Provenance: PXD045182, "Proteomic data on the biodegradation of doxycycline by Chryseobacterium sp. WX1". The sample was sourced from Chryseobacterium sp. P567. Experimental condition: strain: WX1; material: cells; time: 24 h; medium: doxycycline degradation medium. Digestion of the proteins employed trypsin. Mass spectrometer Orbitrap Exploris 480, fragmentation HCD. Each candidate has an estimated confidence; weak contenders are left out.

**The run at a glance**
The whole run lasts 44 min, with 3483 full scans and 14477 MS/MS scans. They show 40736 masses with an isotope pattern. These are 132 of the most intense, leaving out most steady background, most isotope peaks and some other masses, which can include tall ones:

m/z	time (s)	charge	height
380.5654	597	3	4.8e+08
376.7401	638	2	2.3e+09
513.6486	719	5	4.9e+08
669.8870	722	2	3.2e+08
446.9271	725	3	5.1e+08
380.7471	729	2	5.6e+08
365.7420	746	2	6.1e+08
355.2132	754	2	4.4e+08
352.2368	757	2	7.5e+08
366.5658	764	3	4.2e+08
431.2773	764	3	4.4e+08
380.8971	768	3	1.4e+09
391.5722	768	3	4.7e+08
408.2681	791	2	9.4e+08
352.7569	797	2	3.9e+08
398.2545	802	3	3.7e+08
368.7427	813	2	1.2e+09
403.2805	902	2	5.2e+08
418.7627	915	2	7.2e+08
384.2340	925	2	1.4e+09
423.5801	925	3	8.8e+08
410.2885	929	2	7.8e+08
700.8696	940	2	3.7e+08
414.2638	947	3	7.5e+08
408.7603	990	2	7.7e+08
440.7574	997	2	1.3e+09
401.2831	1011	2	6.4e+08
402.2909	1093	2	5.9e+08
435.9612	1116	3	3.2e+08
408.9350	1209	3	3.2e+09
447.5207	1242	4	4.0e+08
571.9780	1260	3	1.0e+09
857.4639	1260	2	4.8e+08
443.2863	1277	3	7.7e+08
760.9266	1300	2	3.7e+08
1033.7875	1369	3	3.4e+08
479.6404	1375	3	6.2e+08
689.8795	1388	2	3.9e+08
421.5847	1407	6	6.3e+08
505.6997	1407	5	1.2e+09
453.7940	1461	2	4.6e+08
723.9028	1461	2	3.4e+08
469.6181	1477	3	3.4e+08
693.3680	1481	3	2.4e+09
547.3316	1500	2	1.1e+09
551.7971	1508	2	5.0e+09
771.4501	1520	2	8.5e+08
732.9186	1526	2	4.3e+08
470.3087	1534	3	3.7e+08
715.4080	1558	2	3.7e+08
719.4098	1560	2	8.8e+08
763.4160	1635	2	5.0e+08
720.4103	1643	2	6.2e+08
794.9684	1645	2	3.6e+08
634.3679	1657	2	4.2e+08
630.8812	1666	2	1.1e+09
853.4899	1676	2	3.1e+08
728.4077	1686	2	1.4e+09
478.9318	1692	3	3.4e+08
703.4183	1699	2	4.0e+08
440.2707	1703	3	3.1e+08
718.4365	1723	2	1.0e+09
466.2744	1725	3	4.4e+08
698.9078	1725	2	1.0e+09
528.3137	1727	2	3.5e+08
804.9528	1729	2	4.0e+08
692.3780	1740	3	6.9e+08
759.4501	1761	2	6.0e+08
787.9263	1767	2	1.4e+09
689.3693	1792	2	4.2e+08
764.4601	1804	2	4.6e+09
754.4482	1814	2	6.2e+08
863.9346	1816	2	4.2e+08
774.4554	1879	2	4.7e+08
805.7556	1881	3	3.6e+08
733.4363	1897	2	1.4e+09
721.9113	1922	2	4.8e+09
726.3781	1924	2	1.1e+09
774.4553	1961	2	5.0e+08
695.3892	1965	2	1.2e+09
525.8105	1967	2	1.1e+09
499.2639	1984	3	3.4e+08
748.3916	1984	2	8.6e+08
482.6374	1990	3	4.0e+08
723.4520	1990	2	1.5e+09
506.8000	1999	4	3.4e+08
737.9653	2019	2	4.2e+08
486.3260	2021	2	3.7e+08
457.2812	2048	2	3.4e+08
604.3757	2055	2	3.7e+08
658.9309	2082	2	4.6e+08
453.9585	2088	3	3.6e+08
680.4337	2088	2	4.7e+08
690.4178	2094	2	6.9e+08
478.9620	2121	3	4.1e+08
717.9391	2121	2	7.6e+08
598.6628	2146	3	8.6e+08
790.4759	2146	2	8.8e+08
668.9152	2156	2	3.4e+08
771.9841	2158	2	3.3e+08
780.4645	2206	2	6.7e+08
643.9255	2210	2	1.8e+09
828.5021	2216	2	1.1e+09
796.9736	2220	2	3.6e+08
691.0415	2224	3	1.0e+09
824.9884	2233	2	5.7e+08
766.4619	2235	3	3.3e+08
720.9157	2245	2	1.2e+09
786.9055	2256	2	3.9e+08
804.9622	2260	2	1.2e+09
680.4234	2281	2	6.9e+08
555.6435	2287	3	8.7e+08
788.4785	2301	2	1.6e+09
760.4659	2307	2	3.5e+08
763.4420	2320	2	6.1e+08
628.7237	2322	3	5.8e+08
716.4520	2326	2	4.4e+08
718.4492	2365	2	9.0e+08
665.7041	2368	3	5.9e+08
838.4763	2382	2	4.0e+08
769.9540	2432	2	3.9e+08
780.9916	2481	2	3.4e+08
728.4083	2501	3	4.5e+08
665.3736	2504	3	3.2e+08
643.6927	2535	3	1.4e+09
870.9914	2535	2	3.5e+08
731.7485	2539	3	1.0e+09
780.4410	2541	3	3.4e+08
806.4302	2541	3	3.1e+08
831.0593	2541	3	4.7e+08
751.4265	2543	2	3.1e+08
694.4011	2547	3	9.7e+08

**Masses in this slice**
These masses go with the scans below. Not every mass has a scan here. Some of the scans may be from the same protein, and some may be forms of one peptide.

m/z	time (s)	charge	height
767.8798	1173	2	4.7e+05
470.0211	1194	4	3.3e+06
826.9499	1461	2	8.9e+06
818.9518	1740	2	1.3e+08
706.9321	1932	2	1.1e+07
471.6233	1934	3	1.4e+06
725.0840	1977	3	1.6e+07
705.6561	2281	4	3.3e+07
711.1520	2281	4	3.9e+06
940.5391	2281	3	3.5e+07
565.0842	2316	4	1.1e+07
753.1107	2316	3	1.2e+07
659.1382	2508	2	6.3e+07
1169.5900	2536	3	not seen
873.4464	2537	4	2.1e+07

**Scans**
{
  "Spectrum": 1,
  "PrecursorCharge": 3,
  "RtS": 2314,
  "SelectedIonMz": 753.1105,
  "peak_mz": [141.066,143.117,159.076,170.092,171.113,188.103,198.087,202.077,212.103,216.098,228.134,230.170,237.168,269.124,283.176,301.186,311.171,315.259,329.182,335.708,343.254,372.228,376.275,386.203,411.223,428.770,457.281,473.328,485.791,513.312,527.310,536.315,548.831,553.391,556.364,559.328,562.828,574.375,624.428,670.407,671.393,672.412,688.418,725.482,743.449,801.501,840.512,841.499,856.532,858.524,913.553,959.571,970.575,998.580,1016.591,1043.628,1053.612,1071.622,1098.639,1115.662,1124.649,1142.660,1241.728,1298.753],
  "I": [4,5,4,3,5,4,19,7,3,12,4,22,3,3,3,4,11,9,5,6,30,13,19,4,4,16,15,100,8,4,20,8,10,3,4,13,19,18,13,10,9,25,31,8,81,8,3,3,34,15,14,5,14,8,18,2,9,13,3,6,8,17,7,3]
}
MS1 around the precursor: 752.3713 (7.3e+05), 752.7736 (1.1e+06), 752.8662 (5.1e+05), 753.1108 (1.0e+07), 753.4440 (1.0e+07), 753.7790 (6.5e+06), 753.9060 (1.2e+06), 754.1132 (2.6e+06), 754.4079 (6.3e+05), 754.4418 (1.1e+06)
Peptide candidates:
  [TMT6plex]-LSELALGGTAVGTGLNTPK[TMT6plex]: high
Peak identities:
mz,ion
141.066,GT-H2O internal
143.117,LG-CO internal
159.076,GT internal
171.113,LG internal
188.103,NT-CO internal
198.087,NT-H2O internal
216.098,NT internal
228.134,LN internal
230.170,whole tag
237.168,y2^2+
311.171,LNT-H2O internal
315.259,a1
329.182,LNT internal
335.708,y4-H2O^2+
343.254,b1
376.275,y1
386.203,TGLN internal
473.328,y2
556.364,y3-H2O
559.328,b3
574.375,y3
670.407,y4-H2O
671.393,y4-NH3
672.412,b4
688.418,y4
743.449,b5
801.501,y5
840.512,y6-H2O
841.499,y6-NH3
856.532,b6
858.524,y6
913.553,b7
959.571,y7
970.575,b8
998.580,y8-H2O
1016.591,y8
1043.628,a9
1053.612,b9-H2O
1071.622,b9
1098.639,y9-NH3
1115.662,y9
1124.649,b10-H2O
1142.660,b10
1241.728,b11
1298.753,b12

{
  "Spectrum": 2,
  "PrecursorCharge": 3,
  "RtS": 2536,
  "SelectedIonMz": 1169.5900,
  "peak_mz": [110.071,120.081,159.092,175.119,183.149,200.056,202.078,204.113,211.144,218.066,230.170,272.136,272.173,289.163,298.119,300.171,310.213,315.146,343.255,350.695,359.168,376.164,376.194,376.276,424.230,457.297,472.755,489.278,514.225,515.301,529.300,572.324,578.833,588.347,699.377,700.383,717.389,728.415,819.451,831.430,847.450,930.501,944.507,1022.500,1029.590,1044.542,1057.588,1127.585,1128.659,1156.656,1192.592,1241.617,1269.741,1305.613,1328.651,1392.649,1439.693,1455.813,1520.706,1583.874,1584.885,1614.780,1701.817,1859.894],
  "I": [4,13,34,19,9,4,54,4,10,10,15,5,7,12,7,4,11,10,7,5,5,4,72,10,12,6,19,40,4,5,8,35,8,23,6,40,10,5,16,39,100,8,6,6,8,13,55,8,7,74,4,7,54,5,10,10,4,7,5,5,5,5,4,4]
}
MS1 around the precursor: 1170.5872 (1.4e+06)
Peptide candidates:
  [TMT6plex]-LNDQFPLVIWQTGSGTQSNM[Oxidation]NVNEVISNR: high
Peak identities:
mz,ion
120.081,imm. F
159.092,imm. W
175.119,y1
183.149,PL-CO internal
211.144,PL internal
230.170,whole tag
272.136,y2-NH3
272.173,IW-CO internal
289.163,y2
300.171,IW internal
310.213,PLV internal
315.146,WQ internal
343.255,b1
359.168,y3-NH3
376.194,y3
457.297,b2
489.278,y4
572.324,b3
588.347,y5
699.377,y6-H2O
700.383,b4
717.389,y6
819.451,a5
831.430,y7
847.450,b5
930.501,y8
944.507,b6
1029.590,a7
1044.542,y9
1057.588,b7
1127.585,y10-CH4SO
1128.659,a8
1156.656,b8
1241.617,y11-CH4SO
1269.741,b9
1305.613,y11
1328.651,y12-CH4SO
1392.649,y12
1455.813,b10
1520.706,y13
1583.874,b11
1584.885,b11 iso1
1614.780,y15-CH4SO
1701.817,y16-CH4SO
1859.894,y18-CH4SO

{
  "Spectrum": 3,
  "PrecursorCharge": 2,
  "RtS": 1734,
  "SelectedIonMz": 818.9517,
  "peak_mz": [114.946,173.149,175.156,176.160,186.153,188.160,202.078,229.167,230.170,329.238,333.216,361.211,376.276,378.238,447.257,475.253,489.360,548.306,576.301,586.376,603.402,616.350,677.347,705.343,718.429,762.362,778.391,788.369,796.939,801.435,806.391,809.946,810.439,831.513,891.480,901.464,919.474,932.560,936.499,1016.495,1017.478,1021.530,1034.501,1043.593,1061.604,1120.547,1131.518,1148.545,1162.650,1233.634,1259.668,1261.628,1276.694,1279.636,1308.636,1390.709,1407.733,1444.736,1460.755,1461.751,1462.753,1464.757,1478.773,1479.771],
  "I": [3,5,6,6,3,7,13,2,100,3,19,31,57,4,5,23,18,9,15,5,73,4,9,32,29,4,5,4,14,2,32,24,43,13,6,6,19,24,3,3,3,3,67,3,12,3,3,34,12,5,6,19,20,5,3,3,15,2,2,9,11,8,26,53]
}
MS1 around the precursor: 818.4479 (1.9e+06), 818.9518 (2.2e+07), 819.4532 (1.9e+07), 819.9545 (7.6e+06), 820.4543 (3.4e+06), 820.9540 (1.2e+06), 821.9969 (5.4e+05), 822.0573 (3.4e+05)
Peptide candidates:
  [TMT6plex]-MNTETIDNIK[TMT6plex]: high
Peak identities:
mz,ion
230.170,whole tag
333.216,a1
361.211,b1
376.276,y1
447.257,a2
475.253,b2
489.360,y2
548.306,a3
576.301,b3
586.376,y3-NH3
603.402,y3
677.347,a4
705.343,b4
718.429,y4
778.391,a5
806.391,b5
809.946,precursor-H2O^2+
810.439,precursor-NH3^2+
831.513,y5
891.480,a6
901.464,b6-H2O
919.474,b6
932.560,y6
1016.495,b7-H2O
1017.478,b7-NH3
1034.501,b7
1043.593,y7-H2O
1061.604,y7
1120.547,a8
1131.518,b8-NH3
1148.545,b8
1162.650,y8
1233.634,a9
1259.668,y9-NH3
1261.628,b9
1276.694,y9

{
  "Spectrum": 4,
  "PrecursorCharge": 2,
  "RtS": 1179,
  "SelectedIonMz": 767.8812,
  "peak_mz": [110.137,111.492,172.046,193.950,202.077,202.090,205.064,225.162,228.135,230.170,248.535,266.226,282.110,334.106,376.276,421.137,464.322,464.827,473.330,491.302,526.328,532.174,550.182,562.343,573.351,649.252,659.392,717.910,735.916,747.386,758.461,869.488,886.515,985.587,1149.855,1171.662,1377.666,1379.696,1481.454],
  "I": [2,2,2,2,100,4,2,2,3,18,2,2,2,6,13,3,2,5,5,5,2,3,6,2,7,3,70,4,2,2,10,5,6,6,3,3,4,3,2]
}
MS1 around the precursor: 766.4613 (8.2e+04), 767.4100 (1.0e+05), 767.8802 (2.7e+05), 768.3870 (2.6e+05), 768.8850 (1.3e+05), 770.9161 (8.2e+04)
Peptide candidates:
  DTM[Oxidation]GEVQVPADK[TMT6plex]: high
Peak identities:
mz,ion
205.064,M[Oxidation]G internal
228.135,VQ internal
230.170,whole tag
334.106,M[Oxidation]GE internal
376.276,y1
421.137,b4
491.302,y2
532.174,b5-H2O
550.182,b5
562.343,y3
649.252,b6
659.392,y4
758.461,y5
869.488,y6-NH3
886.515,y6
985.587,y7
1171.662,y9

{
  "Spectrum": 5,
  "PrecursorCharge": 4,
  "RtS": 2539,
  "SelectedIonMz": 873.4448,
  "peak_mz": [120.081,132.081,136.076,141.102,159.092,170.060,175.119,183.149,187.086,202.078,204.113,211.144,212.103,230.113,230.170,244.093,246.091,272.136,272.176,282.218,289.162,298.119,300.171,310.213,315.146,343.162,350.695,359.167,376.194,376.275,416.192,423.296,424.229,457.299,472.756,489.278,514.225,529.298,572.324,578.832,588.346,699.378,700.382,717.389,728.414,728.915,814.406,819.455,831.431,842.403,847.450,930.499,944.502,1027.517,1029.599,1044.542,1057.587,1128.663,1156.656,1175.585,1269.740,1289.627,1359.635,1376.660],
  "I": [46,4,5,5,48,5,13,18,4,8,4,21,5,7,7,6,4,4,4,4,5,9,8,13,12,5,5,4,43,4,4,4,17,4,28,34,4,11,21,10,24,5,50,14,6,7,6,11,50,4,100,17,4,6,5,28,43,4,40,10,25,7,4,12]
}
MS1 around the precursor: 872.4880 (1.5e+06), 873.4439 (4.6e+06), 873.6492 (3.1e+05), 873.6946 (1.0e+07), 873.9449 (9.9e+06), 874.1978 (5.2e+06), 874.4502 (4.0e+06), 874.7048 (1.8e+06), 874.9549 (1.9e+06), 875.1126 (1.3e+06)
Against scan 2, the neutral mass is about 16.00 Da lighter. The peaks in common include that scan's y2, y3, y4, y5, y6, y7, y8 and y9. Moved by the same mass: scan 2's y11 to 1289.627, y12 to 1376.660.
Peptide candidates:
  [TMT6plex]-LNDQFPLVIWQTGSGTQSNMNVNEVISNR: high
Peak identities:
mz,ion
120.081,imm. F
159.092,imm. W
175.119,y1
183.149,PL-CO internal
211.144,PL internal
212.103,QT-H2O internal
230.113,QT internal
230.170,whole tag
244.093,DQ internal
246.091,NM internal
272.136,y2-NH3
272.176,IW-CO internal
289.162,y2
300.171,IW internal
310.213,PLV internal
315.146,WQ internal
343.162,VNE internal
359.167,y3-NH3
376.194,y3
416.192,WQT internal
423.296,PLVI internal
457.299,b2
489.278,y4
572.324,b3
588.346,y5
699.378,y6-H2O
700.382,b4
717.389,y6
814.406,y7-NH3
819.455,a5
831.431,y7
847.450,b5
930.499,y8
944.502,b6
1027.517,y9-NH3
1029.599,a7
1044.542,y9
1057.587,b7
1128.663,a8
1156.656,b8
1175.585,y10
1269.740,b9
1289.627,y11
1359.635,y12-NH3
1376.660,y12

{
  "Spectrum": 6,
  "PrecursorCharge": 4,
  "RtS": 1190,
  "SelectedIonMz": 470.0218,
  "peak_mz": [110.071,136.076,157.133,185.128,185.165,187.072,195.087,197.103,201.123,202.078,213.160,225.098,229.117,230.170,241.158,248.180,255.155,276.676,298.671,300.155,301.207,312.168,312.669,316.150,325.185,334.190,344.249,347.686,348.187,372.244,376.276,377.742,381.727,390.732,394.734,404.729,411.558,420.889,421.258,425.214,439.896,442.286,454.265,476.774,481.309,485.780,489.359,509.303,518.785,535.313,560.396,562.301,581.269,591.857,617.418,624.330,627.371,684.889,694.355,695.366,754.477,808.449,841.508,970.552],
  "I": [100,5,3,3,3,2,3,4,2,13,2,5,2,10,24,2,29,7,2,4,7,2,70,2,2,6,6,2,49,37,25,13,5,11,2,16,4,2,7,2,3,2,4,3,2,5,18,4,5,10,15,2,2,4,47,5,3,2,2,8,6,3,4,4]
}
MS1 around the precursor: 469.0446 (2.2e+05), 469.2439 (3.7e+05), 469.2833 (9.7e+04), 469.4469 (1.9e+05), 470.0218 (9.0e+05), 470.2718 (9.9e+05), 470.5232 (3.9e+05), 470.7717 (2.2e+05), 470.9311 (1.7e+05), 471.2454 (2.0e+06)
Peptide candidates:
  [TMT6plex]-AAHDAIVESHGALK[TMT6plex]: high
Peak identities:
mz,ion
110.071,imm. H
157.133,AI-CO internal
185.128,AI internal
185.165,IV-CO internal
187.072,DA internal
195.087,HG internal
197.103,SH-CO internal
201.123,VE-CO internal
213.160,IV internal
225.098,SH internal
229.117,VE internal
230.170,whole tag
255.155,b3^2+
300.155,DAI internal
301.207,b1
312.669,b4^2+
316.150,VES internal
344.249,a2
348.187,b5^2+
372.244,b2
376.276,y1
377.742,y5^2+
404.729,b6^2+
420.889,b10^3+
421.258,y6^2+
439.896,b11^3+
454.265,b7^2+
476.774,y7-H2O^2+
481.309,a3
485.780,y7^2+
489.359,y2
509.303,b3
518.785,b8^2+
535.313,y8^2+
560.396,y3
562.301,b9^2+
591.857,y9^2+
617.418,y4
624.330,b4
627.371,y10^2+
684.889,y11^2+
695.366,b5
754.477,y5
808.449,b6
841.508,y6
970.552,y7

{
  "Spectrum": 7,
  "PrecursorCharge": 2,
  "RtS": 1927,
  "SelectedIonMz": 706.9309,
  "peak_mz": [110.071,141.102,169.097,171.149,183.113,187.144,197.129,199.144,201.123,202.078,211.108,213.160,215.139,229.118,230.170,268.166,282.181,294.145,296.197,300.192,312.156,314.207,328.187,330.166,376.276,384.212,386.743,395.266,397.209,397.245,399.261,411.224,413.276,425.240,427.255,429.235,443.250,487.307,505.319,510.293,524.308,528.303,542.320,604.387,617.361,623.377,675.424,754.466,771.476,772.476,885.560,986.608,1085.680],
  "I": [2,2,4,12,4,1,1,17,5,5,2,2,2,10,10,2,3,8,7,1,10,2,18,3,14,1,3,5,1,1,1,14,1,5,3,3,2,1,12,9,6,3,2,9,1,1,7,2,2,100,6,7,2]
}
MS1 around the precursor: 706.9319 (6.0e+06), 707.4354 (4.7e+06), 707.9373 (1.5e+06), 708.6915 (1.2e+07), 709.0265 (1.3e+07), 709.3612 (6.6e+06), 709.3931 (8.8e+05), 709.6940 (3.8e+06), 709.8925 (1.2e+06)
Peptide candidates:
  VVEVTIPAVEK[TMT6plex]: high
Peak identities:
mz,ion
141.102,PA-CO internal
169.097,PA internal
171.149,a2
183.113,VT-H2O internal
187.144,TI-CO internal
197.129,TI-H2O internal
199.144,b2
201.123,VT internal
211.108,VE-H2O internal
215.139,TI internal
229.118,VE internal
230.170,whole tag
268.166,PAV internal
282.181,IPA internal
296.197,VTI-H2O internal
300.192,a3
312.156,EVT-H2O internal
314.207,VTI internal
328.187,b3
330.166,EVT internal
376.276,y1
386.743,y5^2+
397.209,PAVE internal
399.261,a4
427.255,b4
429.235,VEVT internal
443.250,EVTI internal
487.307,y2-H2O
505.319,y2
510.293,b5-H2O
528.303,b5
604.387,y3
623.377,b6-H2O
675.424,y4
754.466,y5-H2O
772.476,y5
885.560,y6
986.608,y7
1085.680,y8

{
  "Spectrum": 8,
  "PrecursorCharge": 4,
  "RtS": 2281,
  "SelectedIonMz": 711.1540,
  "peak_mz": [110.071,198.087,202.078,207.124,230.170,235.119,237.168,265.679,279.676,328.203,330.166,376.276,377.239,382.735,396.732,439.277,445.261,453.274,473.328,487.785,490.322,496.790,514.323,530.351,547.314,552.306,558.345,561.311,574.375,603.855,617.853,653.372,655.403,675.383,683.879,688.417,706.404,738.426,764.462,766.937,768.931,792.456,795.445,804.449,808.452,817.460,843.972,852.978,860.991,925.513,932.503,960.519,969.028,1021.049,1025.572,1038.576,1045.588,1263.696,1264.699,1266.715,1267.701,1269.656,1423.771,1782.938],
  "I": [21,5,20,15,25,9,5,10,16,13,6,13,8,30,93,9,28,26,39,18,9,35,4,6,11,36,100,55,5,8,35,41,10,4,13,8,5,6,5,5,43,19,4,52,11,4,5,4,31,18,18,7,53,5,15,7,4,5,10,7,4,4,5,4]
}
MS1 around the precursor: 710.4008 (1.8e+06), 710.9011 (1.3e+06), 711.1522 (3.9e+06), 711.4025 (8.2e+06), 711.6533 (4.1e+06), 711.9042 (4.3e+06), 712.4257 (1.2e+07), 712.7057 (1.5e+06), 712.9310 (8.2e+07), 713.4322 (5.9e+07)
Peptide candidates: none found

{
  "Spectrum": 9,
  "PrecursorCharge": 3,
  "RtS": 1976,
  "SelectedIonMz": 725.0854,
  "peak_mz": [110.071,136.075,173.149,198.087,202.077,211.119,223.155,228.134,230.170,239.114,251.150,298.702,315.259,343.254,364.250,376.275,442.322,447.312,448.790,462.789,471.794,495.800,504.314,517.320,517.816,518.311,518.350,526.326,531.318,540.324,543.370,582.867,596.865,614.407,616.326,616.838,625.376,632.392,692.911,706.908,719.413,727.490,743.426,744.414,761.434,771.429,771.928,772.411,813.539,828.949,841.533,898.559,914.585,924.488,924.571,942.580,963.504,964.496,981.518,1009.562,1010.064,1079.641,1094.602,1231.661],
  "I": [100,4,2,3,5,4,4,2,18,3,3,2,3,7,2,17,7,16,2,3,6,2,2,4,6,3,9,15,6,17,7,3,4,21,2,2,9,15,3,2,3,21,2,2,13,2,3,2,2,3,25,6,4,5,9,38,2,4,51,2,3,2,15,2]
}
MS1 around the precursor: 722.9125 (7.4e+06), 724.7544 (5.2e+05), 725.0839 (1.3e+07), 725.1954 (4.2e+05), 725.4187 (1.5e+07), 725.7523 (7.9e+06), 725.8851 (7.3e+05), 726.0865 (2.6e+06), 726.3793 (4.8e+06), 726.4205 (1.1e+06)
Peptide candidates:
  [TMT6plex]-LVTALNTHIGYENAAK[TMT6plex]: high
Peak identities:
mz,ion
110.071,imm. H
136.075,imm. Y
211.119,TH-CO internal
223.155,HI-CO internal
228.134,LN internal
230.170,whole tag
239.114,TH internal
251.150,HI internal
315.259,a1
343.254,b1
376.275,y1
442.322,b2
447.312,y2
518.350,y3
531.318,b8-H2O^2+
540.324,b8^2+
543.370,b3
596.865,b9^2+
614.407,b4
625.376,b10^2+
632.392,y4
706.908,b11^2+
719.413,precursor-NH3^3+
727.490,b5
743.426,y5-H2O
744.414,y5-NH3
761.434,y5
771.429,b12^2+
771.928,b12^2+ iso1
813.539,a6
841.533,b6
914.585,a7
924.571,b7-H2O
942.580,b7
963.504,y7-H2O
964.496,y7-NH3
981.518,y7
1079.641,b8
1094.602,y8
1231.661,y9

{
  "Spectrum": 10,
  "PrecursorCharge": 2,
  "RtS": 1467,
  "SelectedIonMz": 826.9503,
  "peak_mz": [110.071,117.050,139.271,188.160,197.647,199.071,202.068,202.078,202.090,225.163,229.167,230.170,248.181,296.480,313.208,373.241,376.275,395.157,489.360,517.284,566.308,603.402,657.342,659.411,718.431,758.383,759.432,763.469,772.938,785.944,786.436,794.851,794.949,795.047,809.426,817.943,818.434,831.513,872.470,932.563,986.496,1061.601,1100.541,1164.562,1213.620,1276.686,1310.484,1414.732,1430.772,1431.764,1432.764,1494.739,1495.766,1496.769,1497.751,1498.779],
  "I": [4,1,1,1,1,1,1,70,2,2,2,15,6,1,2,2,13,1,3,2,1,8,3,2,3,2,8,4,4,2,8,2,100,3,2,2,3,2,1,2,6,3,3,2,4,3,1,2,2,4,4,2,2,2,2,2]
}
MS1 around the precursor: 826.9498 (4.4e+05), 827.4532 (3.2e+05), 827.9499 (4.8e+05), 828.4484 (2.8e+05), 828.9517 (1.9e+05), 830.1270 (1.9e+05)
Compared with scan 3, this peptide measures about 16.00 Da heavier. The peaks in common include that scan's y1, y2, y3, y4, y5, y6, y7 and y9.
Peptide candidates:
  [TMT6plex]-M[Oxidation]NTETIDNIK[TMT6plex]: fairly high
Peak identities:
mz,ion
230.170,whole tag
376.275,y1
489.360,y2
603.402,y3
657.342,b4-CH4SO
718.431,y4
758.383,b5-CH4SO
794.949,precursor-CH4SO^2+
817.943,precursor-H2O^2+
818.434,precursor-NH3^2+
831.513,y5
932.563,y6
986.496,b7-CH4SO
1061.601,y7
1100.541,b8-CH4SO
1213.620,b9-CH4SO
1276.686,y9

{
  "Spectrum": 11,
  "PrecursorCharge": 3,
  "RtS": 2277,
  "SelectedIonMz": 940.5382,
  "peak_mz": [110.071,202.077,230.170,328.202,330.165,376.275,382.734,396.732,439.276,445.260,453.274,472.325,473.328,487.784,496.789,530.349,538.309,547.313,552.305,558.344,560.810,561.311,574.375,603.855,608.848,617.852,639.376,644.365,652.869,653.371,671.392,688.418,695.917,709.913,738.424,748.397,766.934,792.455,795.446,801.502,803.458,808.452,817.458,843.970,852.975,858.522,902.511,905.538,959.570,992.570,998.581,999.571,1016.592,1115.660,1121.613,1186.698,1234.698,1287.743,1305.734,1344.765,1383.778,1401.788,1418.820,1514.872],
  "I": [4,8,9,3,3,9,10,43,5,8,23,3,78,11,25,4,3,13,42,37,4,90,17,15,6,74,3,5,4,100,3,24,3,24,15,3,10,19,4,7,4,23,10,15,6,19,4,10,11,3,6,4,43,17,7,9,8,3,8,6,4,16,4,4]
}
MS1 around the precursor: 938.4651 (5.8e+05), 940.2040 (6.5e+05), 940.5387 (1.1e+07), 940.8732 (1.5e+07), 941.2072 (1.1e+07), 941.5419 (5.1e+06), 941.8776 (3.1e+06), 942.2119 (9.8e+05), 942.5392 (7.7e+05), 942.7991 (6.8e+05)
Compared with scan 1, this peptide measures about 562.28 Da heavier. Recurring here: scan 1's y2, y3, y4, y5, y6, y7, y8 and y9. Shifted by that mass: scan 1's b1 to 905.538 (b6 here), b3 to 1121.613 (b8 here), b4 to 1234.698 (b9 here), b5 to 1305.734 (b10 here), b6 to 1418.820 (b11 here).
Peptide candidates:
  [TMT6plex]-NTLPHLSELALGGTAVGTGLNTPK[TMT6plex]: high
Peak identities:
mz,ion
110.071,imm. H
230.170,whole tag
330.165,LSE internal
376.275,y1
396.732,b5^2+
445.260,b2
453.274,b6^2+
473.328,y2
487.784,b7-H2O^2+
496.789,b7^2+
530.349,a3
552.305,b8-H2O^2+
558.344,b3
561.311,b8^2+
574.375,y3
608.848,b9-H2O^2+
617.852,b9^2+
653.371,b10^2+
671.392,y4-NH3
688.418,y4
709.913,b11^2+
738.424,b12^2+
766.934,b13^2+
792.455,b5
801.502,y5
808.452,b14-H2O^2+
817.458,b14^2+
843.970,b15-H2O^2+
852.975,b15^2+
858.522,y6
902.511,b16^2+
905.538,b6
959.570,y7
992.570,b7
998.581,y8-H2O
999.571,y8-NH3
1016.592,y8
1115.660,y9
1121.613,b8
1186.698,y10
1234.698,b9
1287.743,y11
1305.734,b10
1344.765,y12
1383.778,y13-H2O
1401.788,y13
1418.820,b11
1514.872,y14

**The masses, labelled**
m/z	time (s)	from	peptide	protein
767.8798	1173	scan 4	DTM[Oxidation]GEVQVPADK[TMT6plex]	fumC
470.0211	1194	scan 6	[TMT6plex]-AAHDAIVESHGALK[TMT6plex]	fumC
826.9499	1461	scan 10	[TMT6plex]-M[Oxidation]NTETIDNIK[TMT6plex]	Cyclohexane-1-carbonyl-CoA dehydrogenase (A0A0N0ZWH3)
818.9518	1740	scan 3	[TMT6plex]-MNTETIDNIK[TMT6plex]	Cyclohexane-1-carbonyl-CoA dehydrogenase (A0A0N0ZWH3)
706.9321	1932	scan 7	VVEVTIPAVEK[TMT6plex]	fumC
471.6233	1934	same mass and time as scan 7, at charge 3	VVEVTIPAVEK[TMT6plex]	fumC
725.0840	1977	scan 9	[TMT6plex]-LVTALNTHIGYENAAK[TMT6plex]	fumC
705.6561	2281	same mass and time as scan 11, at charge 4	[TMT6plex]-NTLPHLSELALGGTAVGTGLNTPK[TMT6plex]	fumC
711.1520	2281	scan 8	unknown	-
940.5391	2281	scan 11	[TMT6plex]-NTLPHLSELALGGTAVGTGLNTPK[TMT6plex]	fumC
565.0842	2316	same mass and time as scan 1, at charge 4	[TMT6plex]-LSELALGGTAVGTGLNTPK[TMT6plex]	fumC
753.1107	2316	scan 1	[TMT6plex]-LSELALGGTAVGTGLNTPK[TMT6plex]	fumC
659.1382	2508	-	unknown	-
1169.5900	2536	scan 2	[TMT6plex]-LNDQFPLVIWQTGSGTQSNM[Oxidation]NVNEVISNR	fumC
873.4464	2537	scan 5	[TMT6plex]-LNDQFPLVIWQTGSGTQSNMNVNEVISNR	fumC

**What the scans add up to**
- Scans 1, 2, 4, 5, 6, 7, 9 and 11: 7 peptides of Fumarate hydratase class II (fumC, A0A411DP64, Chryseobacterium indologenes). These scans cover residues 8-19, 85-113, 156-166, 217-240, 269-282 and 408-423 of its 464 residues.